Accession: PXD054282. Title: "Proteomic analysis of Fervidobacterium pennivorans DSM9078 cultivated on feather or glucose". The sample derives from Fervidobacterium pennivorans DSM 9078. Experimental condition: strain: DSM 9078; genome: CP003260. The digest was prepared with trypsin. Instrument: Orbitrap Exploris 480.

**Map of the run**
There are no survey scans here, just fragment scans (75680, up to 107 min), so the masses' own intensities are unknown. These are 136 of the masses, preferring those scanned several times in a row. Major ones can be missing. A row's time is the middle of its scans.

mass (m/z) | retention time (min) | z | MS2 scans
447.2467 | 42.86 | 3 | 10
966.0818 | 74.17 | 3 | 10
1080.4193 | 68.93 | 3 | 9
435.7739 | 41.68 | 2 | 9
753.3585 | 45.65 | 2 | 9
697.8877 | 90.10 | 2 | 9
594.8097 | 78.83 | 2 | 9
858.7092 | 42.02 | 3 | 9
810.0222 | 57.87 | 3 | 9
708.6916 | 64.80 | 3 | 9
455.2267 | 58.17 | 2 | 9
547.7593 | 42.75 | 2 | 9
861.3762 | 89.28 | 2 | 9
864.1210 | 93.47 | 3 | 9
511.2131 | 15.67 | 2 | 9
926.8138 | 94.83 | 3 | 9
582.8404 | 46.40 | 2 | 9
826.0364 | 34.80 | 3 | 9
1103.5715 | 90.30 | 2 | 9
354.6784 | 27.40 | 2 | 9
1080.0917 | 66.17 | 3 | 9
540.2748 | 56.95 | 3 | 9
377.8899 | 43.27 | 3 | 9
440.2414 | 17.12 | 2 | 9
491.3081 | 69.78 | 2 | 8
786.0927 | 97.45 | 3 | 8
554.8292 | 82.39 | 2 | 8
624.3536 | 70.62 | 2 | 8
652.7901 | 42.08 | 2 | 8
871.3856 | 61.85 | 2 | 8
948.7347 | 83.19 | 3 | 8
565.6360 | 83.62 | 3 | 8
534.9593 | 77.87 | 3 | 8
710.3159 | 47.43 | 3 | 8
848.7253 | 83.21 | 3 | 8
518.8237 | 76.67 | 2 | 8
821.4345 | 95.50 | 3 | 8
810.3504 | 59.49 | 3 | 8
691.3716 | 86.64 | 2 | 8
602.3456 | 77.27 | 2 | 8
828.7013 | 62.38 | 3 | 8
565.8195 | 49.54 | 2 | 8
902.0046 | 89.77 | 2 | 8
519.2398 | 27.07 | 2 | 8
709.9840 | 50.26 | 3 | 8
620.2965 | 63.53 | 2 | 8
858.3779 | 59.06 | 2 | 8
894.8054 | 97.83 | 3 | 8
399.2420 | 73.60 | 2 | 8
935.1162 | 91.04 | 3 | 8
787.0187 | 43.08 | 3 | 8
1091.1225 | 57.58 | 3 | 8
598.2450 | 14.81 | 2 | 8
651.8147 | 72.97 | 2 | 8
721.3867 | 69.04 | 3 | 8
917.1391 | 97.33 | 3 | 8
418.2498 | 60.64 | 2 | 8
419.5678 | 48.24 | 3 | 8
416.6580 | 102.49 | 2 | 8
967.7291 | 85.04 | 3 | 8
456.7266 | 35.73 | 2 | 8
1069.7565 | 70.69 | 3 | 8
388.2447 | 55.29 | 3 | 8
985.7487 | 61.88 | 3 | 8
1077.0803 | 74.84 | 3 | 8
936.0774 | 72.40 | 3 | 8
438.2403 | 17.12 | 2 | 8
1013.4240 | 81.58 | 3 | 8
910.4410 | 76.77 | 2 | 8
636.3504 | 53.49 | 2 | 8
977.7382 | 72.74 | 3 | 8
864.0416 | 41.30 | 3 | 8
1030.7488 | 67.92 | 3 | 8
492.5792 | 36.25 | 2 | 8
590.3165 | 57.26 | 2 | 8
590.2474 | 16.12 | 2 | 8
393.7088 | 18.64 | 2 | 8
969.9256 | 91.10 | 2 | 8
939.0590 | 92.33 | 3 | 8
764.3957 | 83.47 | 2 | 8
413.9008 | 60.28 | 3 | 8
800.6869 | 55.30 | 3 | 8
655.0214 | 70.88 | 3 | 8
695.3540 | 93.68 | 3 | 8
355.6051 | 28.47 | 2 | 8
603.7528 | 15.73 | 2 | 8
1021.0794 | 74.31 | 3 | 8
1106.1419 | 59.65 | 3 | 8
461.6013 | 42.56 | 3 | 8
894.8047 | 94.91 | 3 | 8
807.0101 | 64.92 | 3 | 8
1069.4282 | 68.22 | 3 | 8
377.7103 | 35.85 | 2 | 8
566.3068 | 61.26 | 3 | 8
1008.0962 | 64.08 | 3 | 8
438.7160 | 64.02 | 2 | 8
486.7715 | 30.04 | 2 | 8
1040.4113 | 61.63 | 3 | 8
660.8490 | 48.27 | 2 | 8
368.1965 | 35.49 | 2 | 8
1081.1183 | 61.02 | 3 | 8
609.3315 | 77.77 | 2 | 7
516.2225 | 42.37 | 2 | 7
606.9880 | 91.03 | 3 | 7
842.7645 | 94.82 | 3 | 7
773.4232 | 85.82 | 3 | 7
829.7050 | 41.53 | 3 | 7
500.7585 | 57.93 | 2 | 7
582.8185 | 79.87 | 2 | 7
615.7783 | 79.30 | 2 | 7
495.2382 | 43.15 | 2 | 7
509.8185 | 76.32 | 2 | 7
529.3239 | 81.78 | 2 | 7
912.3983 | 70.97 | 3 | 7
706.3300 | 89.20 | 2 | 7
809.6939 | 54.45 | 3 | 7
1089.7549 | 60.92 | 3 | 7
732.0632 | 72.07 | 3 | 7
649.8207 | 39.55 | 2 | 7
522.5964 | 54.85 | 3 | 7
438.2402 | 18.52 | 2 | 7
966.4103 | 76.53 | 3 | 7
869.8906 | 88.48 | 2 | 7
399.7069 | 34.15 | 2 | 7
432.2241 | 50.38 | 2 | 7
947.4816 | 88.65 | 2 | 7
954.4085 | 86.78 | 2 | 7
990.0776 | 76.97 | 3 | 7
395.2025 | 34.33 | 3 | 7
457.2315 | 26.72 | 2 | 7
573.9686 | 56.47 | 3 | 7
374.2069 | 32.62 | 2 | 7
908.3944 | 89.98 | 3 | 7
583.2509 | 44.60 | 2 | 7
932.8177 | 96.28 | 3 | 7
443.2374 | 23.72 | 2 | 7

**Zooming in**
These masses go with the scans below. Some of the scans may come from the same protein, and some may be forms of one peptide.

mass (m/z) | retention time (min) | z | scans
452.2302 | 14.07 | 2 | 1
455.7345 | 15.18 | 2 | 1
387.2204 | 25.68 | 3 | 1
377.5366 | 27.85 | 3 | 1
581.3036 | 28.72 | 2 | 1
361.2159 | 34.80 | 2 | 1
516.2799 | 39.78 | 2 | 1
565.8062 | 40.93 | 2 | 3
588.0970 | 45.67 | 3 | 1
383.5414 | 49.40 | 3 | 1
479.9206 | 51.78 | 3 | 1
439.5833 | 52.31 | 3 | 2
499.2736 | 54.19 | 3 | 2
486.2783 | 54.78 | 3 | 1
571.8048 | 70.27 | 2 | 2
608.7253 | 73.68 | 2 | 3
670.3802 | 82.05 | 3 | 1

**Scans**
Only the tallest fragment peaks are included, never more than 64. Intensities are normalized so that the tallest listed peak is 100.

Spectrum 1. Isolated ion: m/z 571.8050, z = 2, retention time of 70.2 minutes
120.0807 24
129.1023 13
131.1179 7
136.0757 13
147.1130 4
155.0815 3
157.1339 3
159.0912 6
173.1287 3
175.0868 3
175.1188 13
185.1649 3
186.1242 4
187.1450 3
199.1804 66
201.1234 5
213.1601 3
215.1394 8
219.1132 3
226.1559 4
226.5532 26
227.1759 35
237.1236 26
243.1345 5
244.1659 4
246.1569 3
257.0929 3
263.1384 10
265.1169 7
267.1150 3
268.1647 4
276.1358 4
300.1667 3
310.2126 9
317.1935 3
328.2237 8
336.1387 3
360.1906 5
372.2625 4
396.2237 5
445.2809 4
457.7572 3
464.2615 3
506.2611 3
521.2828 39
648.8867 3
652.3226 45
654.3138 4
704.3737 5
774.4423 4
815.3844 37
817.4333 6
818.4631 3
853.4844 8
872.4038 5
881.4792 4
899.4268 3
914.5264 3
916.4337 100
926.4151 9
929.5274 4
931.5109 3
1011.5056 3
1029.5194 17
Sequences that fit:
- ILTYMGFAAR (99%)
Source protein: Ribosomal protein HS6-type (S12/L30/L7a) (Ferpe_0899, H9UBW8)
Fragment ions: 120.08: immonium F | 136.08: immonium Y | 175.12: y1 | 187.15: internal-LT-CO | 199.18: a2 | 215.14: internal-LT | 219.11: internal-FA | 227.18: b2 | 237.12: internal-TY-CO | 246.16: y2 | 265.12: internal-TY | 276.14: internal-GFA | 300.17: y3-NH3 | 310.21: b3-H2O | 317.19: y3 | 328.22: b3 | 336.14: internal-MGF | 464.26: y4 | 506.26: y9-H2O^2 | 521.28: y5 | 652.32: y6 | 815.38: y7 | 916.43: y8 | 1011.51: y9-H2O | 1029.52: y9

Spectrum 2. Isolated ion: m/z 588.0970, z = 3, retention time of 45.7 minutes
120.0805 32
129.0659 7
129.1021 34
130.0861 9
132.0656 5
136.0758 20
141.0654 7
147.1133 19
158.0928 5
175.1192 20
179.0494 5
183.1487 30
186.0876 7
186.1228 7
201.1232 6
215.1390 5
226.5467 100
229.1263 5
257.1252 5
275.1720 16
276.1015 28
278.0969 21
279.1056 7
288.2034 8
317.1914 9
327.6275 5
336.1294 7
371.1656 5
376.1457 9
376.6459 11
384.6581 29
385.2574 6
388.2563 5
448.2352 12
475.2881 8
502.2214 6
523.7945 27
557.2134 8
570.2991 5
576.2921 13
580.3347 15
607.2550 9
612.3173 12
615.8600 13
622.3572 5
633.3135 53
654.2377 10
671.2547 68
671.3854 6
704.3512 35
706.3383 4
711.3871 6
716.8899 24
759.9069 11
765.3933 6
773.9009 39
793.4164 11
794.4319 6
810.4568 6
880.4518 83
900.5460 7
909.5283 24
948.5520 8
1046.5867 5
Sequences that fit: no reliable match

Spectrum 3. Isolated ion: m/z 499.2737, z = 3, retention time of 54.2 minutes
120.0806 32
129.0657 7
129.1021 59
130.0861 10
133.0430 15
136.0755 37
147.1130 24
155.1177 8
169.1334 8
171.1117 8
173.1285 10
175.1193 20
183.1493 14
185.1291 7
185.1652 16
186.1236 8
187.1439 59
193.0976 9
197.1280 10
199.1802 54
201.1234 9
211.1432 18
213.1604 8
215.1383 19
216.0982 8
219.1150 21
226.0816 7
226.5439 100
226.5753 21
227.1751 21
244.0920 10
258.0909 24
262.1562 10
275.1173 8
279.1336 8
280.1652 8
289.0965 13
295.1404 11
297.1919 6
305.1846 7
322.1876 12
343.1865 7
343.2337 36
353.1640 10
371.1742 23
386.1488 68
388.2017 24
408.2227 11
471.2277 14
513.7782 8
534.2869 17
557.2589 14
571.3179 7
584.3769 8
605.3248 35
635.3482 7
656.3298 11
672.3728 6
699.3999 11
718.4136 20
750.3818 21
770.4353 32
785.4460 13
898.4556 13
Sequences that fit:
- NEIIKEIVHNMR (90%)
Source protein: CRISPR-associated protein, Cmr6 family (Ferpe_1532, H9UDK7)
Fragment ions: 175.12: y1 | 216.10: a2 | 226.08: b2-H2O | 244.09: b2 | 279.13: y4^2 | 513.78: y8^2 | 557.26: y4 | 656.33: y5 | 898.46: y7

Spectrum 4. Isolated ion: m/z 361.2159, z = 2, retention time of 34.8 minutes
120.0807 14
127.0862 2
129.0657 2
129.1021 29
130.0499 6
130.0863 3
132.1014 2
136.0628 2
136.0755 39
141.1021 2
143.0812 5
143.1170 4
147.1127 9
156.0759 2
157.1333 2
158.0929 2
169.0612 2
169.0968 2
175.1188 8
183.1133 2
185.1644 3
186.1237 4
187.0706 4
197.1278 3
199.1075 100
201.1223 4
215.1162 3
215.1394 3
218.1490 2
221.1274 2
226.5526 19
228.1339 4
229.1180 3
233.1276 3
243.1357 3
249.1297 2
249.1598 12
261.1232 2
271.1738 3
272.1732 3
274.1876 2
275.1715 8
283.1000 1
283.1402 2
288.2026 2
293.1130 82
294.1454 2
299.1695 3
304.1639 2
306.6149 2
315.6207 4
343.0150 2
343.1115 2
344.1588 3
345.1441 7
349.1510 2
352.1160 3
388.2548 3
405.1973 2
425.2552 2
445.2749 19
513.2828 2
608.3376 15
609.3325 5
Sequences that fit:
- LYGIGAK (99%)
Source protein: CRISPR-associated protein, Cmr6 family (Ferpe_1532, H9UDK7)
Fragment ions: 129.10: y1-H2O | 130.09: y1-NH3 | 136.08: immonium Y | 147.11: y1 | 201.12: y2-NH3 | 218.15: y2 | 228.13: internal-GIG | 249.16: a2 | 275.17: y3 | 299.17: internal-GIGA | 388.25: y4 | 445.27: y5 | 608.34: y6

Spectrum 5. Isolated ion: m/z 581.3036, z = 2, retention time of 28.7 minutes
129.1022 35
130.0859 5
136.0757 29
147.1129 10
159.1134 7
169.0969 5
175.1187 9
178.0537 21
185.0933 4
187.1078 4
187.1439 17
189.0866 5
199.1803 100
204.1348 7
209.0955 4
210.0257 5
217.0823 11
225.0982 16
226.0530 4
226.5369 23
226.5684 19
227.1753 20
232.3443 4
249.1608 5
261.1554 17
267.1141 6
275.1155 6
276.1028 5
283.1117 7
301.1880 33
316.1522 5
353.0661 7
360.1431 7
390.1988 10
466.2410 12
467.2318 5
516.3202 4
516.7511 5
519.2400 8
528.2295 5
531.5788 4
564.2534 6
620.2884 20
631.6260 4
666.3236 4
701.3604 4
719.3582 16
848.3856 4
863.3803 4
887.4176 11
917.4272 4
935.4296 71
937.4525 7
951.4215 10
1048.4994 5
Sequences that fit:
- LISEVTEENK (99%)
Source protein: ATPase family protein associated with various cellular activities (AAA) (Ferpe_1504, H9UDI0)
Fragment ions: 129.10: y1-H2O | 130.09: y1-NH3 | 147.11: y1 | 189.09: internal-SE-CO | 199.18: a2 | 217.08: internal-SE | 227.18: b2 | 261.16: y2 | 316.15: internal-SEV | 390.20: y3 | 519.24: y4 | 620.29: y5 | 719.36: y6 | 917.43: y8-H2O | 935.43: y8

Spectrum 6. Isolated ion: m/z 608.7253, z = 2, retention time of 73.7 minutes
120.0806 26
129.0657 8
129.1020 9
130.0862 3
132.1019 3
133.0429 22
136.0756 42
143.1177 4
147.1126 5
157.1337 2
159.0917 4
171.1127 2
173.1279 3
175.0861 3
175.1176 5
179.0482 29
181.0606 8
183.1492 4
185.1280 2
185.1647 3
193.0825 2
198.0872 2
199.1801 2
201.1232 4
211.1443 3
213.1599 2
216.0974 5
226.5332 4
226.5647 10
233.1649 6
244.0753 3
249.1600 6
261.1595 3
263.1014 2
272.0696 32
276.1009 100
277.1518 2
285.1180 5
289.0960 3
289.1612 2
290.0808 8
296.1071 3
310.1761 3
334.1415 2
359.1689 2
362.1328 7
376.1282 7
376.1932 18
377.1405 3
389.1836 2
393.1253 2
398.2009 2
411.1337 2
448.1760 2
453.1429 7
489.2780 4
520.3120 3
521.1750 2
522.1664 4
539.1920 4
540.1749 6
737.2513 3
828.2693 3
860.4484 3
Sequences that fit: unidentified

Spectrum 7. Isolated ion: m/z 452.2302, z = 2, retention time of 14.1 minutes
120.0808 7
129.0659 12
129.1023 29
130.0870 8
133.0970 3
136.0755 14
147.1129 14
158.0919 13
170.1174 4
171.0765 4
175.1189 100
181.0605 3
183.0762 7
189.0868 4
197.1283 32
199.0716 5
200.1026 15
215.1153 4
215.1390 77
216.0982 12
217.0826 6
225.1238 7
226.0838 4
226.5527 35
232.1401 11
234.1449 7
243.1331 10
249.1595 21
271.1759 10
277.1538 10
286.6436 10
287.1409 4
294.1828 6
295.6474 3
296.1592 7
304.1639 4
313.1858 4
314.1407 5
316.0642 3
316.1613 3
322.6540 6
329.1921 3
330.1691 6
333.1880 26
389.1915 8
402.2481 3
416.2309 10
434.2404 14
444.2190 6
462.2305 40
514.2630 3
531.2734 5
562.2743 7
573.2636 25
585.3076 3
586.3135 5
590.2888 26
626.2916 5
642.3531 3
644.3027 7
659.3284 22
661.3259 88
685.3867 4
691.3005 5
Sequences that fit:
- EIAQETGR (99%)
Source protein: ATPase family protein associated with various cellular activities (AAA) (Ferpe_1504, H9UDI0)
Fragment ions: 158.09: y1-NH3 | 175.12: y1 | 200.10: internal-AQ | 215.12: y2-NH3 | 215.14: a2 | 225.12: b2-H2O | 232.14: y2 | 243.13: b2 | 286.64: y5-H2O^2 | 295.65: y5^2 | 296.16: b3-H2O | 313.19: internal-IAQ | 316.16: y3-NH3 | 322.65: y6-NH3^2 | 333.19: y3 | 444.22: y4-H2O | 462.23: y4 | 573.26: y5-NH3 | 590.29: y5 | 644.30: y6-NH3 | 661.33: y6

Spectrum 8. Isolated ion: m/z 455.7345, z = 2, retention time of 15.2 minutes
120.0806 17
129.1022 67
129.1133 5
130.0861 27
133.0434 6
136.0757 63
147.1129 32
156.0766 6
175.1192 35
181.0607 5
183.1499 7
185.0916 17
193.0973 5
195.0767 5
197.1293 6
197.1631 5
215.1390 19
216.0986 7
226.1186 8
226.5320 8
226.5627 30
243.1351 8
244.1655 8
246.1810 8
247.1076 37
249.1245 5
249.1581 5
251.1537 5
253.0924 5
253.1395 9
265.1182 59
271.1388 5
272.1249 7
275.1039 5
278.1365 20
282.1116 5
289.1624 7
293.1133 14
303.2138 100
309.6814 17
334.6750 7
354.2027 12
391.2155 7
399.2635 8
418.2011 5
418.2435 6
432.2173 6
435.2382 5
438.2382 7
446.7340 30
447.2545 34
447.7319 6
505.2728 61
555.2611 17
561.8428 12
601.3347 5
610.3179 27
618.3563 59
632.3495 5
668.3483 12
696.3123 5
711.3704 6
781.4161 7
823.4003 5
Sequences that fit:
- EYLSDKR (95%)
Source protein: Ribosomal protein HS6-type (S12/L30/L7a) (Ferpe_0899, H9UBW8)
Fragment ions: 129.11: immonium R | 136.08: immonium Y | 175.12: y1 | 253.14: y4^2 | 265.12: a2 | 275.10: b2-H2O | 293.11: b2 | 303.21: y2 | 309.68: y5^2 | 391.22: y6^2 | 418.24: y3 | 446.73: p-H2O^2 | 505.27: y4 | 601.33: y5-NH3 | 618.36: y5 | 781.42: y6

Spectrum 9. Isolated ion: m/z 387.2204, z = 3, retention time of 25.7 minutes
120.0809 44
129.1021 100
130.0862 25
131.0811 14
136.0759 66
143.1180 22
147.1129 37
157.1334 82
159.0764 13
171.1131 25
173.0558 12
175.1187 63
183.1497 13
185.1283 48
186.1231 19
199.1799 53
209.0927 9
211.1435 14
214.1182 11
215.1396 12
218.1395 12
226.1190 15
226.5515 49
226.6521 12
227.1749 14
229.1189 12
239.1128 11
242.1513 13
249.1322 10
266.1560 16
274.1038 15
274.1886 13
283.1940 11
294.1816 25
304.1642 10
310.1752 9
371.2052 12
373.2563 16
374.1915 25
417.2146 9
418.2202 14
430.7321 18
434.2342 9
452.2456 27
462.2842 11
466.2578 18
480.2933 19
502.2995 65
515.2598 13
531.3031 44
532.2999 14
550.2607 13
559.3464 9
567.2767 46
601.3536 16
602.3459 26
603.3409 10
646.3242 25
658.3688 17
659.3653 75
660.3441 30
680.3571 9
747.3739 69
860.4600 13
Sequences that fit:
- KHTLIDGTFK (99%)
Source protein: CRISPR-associated protein, Cmr6 family (Ferpe_1532, H9UDK7)
Fragment ions: 120.08: immonium F | 129.10: y1-H2O | 130.09: y1-NH3 | 147.11: y1 | 249.13: b2-NH3 | 266.16: b2 | 294.18: y2 | 434.23: y4-H2O | 452.25: y4 | 462.28: b4-H2O | 480.29: b4 | 567.28: y5 | 680.36: y6

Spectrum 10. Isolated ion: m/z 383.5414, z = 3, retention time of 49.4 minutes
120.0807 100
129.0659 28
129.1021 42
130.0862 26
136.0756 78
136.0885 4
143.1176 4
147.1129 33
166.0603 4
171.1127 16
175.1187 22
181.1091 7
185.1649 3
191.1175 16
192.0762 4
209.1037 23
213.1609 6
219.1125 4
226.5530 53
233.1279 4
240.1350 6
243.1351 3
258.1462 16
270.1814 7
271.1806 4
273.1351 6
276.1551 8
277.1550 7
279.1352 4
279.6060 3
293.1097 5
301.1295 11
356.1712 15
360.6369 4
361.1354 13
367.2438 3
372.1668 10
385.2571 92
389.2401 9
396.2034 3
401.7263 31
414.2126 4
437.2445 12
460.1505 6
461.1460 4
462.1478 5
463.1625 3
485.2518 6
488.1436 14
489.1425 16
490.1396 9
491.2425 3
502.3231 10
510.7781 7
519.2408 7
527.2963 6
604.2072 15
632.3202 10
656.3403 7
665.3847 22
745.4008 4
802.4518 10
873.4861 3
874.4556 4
Sequences that fit:
- GAFAHYLLEK (99%)
Source protein: CRISPR-associated protein, Cmr6 family (Ferpe_1532, H9UDK7)
Fragment ions: 120.08: immonium F | 129.07: b2 | 129.10: y1-H2O | 130.09: y1-NH3 | 136.08: immonium Y | 147.11: y1 | 181.11: internal-AH-CO | 191.12: internal-AF-CO | 209.10: internal-AH | 219.11: internal-AF | 243.14: internal-LE | 258.15: y2-H2O | 273.14: internal-HY-CO | 276.16: y2 | 277.16: internal-YL | 301.13: internal-HY | 356.17: internal-FAH | 372.17: internal-AHY | 389.24: y3 | 401.73: y6^2 | 414.21: internal-HYL | 437.24: y7^2 | 485.25: internal-AHYL | 502.32: y4 | 510.78: y8^2 | 527.30: internal-HYLL | 665.38: y5 | 802.45: y6 | 873.49: y7

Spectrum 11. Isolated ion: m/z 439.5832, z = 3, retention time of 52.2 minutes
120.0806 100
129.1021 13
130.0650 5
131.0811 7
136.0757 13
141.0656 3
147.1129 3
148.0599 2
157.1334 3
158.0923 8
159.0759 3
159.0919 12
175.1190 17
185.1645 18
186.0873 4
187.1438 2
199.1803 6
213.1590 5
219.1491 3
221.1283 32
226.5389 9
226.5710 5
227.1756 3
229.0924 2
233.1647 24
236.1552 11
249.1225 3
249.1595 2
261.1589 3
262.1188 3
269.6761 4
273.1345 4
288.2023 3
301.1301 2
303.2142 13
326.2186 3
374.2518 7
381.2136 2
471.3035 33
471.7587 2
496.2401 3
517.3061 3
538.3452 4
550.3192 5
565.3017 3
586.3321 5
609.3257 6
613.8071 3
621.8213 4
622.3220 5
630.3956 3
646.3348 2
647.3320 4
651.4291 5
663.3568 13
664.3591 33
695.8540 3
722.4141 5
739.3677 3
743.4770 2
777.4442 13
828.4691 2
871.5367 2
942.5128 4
Sequences that fit:
- NAIM(+15.99)QLLVDKR (90%)
Source protein: ATPase family protein associated with various cellular activities (AAA) (Ferpe_1504, H9UDI0)
Fragment ions: 158.09: a2 | 175.12: y1 | 186.09: b2 | 303.21: y2 | 517.31: y4 | 630.40: y5 | 743.48: y6 | 871.54: y7

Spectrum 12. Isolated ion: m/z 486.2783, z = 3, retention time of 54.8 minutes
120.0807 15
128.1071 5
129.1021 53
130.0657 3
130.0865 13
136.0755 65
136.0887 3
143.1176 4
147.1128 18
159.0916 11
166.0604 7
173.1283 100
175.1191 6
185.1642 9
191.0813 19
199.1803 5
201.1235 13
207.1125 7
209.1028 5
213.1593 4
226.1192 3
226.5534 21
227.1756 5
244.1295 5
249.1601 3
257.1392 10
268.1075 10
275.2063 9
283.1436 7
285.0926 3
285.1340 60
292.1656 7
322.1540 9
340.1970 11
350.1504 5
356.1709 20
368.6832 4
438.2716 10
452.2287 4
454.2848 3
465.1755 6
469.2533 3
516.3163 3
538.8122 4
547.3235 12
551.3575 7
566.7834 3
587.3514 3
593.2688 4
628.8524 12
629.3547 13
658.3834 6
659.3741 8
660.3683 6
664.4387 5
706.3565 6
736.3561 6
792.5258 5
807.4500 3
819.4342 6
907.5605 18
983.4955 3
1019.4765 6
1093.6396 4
Sequences that fit:
- SLYWDKIIYKK (99%)
Source protein: CRISPR-associated protein, Cmr6 family (Ferpe_1532, H9UDK7)
Fragment ions: 129.10: y1-H2O | 130.09: y1-NH3 | 136.08: immonium Y | 147.11: y1 | 159.09: immonium W | 173.13: a2 | 199.18: internal-II-CO | 201.12: b2 | 227.18: internal-II | 244.13: internal-DK | 275.21: y2 | 292.17: internal-YK | 322.15: internal-YW-CO | 350.15: internal-YW | 438.27: y3 | 454.28: y7^2 | 465.18: internal-YWD | 538.81: y8-NH3^2 | 547.32: y8^2 | 551.36: y4 | 593.27: internal-YWDK | 628.85: y9^2 | 629.35: y9^2 iso1 | 664.44: y5 | 792.53: y6 | 907.56: y7 | 1093.64: y8

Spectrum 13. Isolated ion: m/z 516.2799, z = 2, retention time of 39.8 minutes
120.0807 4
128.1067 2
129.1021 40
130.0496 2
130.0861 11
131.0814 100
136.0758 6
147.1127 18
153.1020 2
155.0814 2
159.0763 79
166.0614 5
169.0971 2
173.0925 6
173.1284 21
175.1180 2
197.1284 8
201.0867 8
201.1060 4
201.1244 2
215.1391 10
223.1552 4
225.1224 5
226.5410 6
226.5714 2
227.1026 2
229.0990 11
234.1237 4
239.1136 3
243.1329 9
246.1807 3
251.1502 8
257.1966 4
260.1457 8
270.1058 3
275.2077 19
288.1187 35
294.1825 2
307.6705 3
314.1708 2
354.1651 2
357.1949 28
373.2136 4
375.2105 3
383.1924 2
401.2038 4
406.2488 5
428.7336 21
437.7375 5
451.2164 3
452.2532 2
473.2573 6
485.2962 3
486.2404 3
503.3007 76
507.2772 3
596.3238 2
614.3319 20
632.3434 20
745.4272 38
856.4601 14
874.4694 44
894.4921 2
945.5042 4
Compared with scan 9, this peptide measures about 128.09 Da lighter. Recurring here: that scan's y1, y2 and y4.
Sequences that fit:
- HTLIDGTFK (90%)
Source protein: CRISPR-associated protein, Cmr6 family (Ferpe_1532, H9UDK7)
Fragment ions: 120.08: immonium F | 129.10: y1-H2O | 130.09: y1-NH3 | 147.11: y1 | 239.11: b2 | 294.18: y2 | 452.25: y4 | 507.28: p-H2O^2 | 894.49: y8

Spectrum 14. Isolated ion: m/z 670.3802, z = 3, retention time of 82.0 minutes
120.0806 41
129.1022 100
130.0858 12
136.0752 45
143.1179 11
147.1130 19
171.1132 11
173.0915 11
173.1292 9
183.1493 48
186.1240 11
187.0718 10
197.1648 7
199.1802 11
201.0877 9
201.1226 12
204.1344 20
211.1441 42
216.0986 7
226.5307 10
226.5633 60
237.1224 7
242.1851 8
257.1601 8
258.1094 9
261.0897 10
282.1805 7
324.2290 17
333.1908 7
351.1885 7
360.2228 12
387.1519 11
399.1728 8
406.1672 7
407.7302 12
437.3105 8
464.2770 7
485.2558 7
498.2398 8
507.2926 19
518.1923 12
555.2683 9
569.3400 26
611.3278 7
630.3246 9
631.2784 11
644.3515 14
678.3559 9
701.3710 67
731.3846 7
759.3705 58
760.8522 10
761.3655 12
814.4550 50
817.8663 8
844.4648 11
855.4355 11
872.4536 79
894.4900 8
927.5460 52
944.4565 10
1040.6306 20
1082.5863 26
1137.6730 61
Sequences that fit:
- KIMEAGEIPLLIGHFGVGK (99%)
Source protein: ATPase family protein associated with various cellular activities (AAA) (Ferpe_1504, H9UDI0)
Fragment ions: 120.08: immonium F | 129.10: y1-H2O | 130.09: y1-NH3 | 143.12: internal-IG-CO | 147.11: y1 | 171.11: internal-IG | 173.09: internal-EA-CO | 183.15: internal-IP-CO | 186.12: y2-H2O | 187.07: internal-GE | 201.09: internal-EA | 204.13: y2 | 211.14: internal-IP | 242.19: b2 | 258.11: internal-EAG | 261.09: internal-ME | 324.23: internal-IPL | 351.19: y7^2 | 360.22: y4 | 387.15: internal-EAGE | 407.73: y8^2 | 437.31: internal-IPLL | 464.28: y9^2 | 485.26: b9^2 | 507.29: y5 | 569.34: y11^2 | 630.32: b6 | 644.35: y6 | 701.37: y7 | 759.37: b7 | 814.46: y8 | 855.44: b8-NH3 | 872.45: b8 | 894.49: b17-H2O^2 | 927.55: y9 | 1040.63: y10 | 1082.59: b10 | 1137.67: y11

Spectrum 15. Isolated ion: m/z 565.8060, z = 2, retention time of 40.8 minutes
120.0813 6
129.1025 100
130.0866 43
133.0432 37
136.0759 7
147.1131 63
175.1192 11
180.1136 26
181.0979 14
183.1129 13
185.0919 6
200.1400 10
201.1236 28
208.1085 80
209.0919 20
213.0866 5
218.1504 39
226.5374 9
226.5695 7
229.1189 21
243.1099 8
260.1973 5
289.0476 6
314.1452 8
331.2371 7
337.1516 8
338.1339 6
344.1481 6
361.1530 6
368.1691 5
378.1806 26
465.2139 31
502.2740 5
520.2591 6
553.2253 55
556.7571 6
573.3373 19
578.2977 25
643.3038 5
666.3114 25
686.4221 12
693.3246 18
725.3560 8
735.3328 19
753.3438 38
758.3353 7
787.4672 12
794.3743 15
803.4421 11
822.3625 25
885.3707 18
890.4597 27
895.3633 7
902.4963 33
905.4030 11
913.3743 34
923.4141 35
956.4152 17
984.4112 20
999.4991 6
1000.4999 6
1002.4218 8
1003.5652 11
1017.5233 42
Sequences that fit:
- IDDTINQAIK (99%)
Source protein: CRISPR-associated protein, Cmr6 family (Ferpe_1532, H9UDK7)
Fragment ions: 129.10: y1-H2O | 130.09: y1-NH3 | 147.11: y1 | 201.12: a2 | 229.12: b2 | 260.20: y2 | 314.15: internal-NQA | 331.24: y3 | 344.15: b3 | 573.34: y5 | 686.42: y6 | 787.47: y7 | 902.50: y8 | 1000.50: y9-NH3 | 1017.52: y9

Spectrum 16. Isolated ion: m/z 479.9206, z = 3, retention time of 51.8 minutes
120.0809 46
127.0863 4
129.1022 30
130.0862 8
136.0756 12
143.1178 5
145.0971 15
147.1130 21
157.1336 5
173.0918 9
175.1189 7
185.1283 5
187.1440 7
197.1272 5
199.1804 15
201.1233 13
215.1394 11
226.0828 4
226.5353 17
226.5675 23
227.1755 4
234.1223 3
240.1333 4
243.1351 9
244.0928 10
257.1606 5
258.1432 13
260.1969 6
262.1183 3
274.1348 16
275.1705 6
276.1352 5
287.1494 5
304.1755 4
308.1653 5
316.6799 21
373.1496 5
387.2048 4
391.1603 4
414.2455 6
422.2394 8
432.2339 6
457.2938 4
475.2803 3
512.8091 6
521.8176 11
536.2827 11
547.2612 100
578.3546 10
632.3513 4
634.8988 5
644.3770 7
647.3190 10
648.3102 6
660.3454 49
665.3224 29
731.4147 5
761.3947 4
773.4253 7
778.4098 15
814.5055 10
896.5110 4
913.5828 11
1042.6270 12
Sequences that fit:
- FRQDIIENFQK (99%)
Source protein: CRISPR-associated protein, Cmr6 family (Ferpe_1532, H9UDK7)
Fragment ions: 120.08: immonium F | 129.10: y1-H2O | 130.09: y1-NH3 | 147.11: y1 | 199.18: internal-II-CO | 215.14: internal-IE-CO | 227.18: internal-II | 234.12: internal-NF-CO | 243.14: internal-IE | 244.09: internal-QD | 257.16: y2-H2O | 258.14: y2-NH3 | 262.12: internal-NF | 274.13: b4^2 | 275.17: y2 | 276.14: internal-FQ | 287.15: b2-NH3 | 304.18: b2 | 373.15: internal-ENF-H2O | 391.16: internal-ENF | 422.24: y3 | 432.23: b3 | 536.28: y4 | 547.26: b4 | 632.35: a5 | 647.32: y5-H2O | 660.35: b5 | 665.32: y5 | 773.43: b6 | 778.41: y6

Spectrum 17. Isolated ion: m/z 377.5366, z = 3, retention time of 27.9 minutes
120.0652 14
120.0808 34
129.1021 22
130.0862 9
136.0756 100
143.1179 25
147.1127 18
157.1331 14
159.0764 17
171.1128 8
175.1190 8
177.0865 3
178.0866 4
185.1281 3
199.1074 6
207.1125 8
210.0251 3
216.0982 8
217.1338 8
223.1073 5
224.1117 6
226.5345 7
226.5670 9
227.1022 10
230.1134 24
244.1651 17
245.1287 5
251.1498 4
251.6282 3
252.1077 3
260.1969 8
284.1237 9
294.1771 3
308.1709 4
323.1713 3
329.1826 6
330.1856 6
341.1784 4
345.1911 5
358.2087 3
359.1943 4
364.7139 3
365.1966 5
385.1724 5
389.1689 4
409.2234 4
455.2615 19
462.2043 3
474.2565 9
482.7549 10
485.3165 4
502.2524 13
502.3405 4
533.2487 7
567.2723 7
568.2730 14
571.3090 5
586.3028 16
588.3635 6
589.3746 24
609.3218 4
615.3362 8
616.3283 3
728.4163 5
Sequences that fit:
- IHNHILPEGT (90%)
Source protein: ATPase family protein associated with various cellular activities (AAA) (Ferpe_1504, H9UDI0)
Fragment ions: 120.07: y1 | 159.08: y2-H2O | 177.09: y2 | 251.15: b2 | 251.63: b4^2 | 308.17: b5^2 | 364.71: b6^2 | 365.20: b3 | 385.17: y4-H2O | 474.26: a4 | 502.25: b4 | 615.34: b5 | 728.42: b6

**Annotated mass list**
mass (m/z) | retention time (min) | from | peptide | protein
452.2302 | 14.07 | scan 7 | EIAQETGR | ATPase family protein associated with various cellular activities (AAA) (H9UDI0)
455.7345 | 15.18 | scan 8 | EYLSDKR | Ribosomal protein HS6-type (S12/L30/L7a) (H9UBW8)
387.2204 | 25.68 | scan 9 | KHTLIDGTFK | CRISPR-associated protein, Cmr6 family (H9UDK7)
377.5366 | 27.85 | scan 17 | IHNHILPEGT | ATPase family protein associated with various cellular activities (AAA) (H9UDI0)
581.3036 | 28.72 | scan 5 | LISEVTEENK | ATPase family protein associated with various cellular activities (AAA) (H9UDI0)
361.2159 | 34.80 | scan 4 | LYGIGAK | CRISPR-associated protein, Cmr6 family (H9UDK7)
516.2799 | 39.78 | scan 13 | HTLIDGTFK | CRISPR-associated protein, Cmr6 family (H9UDK7)
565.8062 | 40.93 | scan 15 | IDDTINQAIK | CRISPR-associated protein, Cmr6 family (H9UDK7)
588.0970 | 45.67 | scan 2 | unassigned | -
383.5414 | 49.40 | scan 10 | GAFAHYLLEK | CRISPR-associated protein, Cmr6 family (H9UDK7)
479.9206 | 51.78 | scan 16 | FRQDIIENFQK | CRISPR-associated protein, Cmr6 family (H9UDK7)
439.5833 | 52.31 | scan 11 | NAIM(+15.99)QLLVDKR | ATPase family protein associated with various cellular activities (AAA) (H9UDI0)
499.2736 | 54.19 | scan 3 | NEIIKEIVHNMR | CRISPR-associated protein, Cmr6 family (H9UDK7)
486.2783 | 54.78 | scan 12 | SLYWDKIIYKK | CRISPR-associated protein, Cmr6 family (H9UDK7)
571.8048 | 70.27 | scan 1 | ILTYMGFAAR | Ribosomal protein HS6-type (S12/L30/L7a) (H9UBW8)
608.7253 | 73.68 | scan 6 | unassigned | -
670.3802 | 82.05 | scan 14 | KIMEAGEIPLLIGHFGVGK | ATPase family protein associated with various cellular activities (AAA) (H9UDI0)

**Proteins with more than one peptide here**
- Scans 1 and 8: 2 peptides of Ribosomal protein HS6-type (S12/L30/L7a) (Ferpe_0899, H9UBW8). These scans cover residues 9-18 and 31-37 of its 107 residues.
- Scans 3, 4, 9, 10, 12, 13, 15 and 16: 8 peptides of CRISPR-associated protein, Cmr6 family (Ferpe_1532, H9UDK7). These scans cover residues 18-61, 77-86, 123-132 and 245-251 of its 265 residues.
- Scans 5, 7, 11, 14 and 17: 5 peptides of ATPase family protein associated with various cellular activities (AAA) (Ferpe_1504, H9UDI0). These scans cover residues 13-31, 37-44, 100-120 and 341-350 of its 350 residues.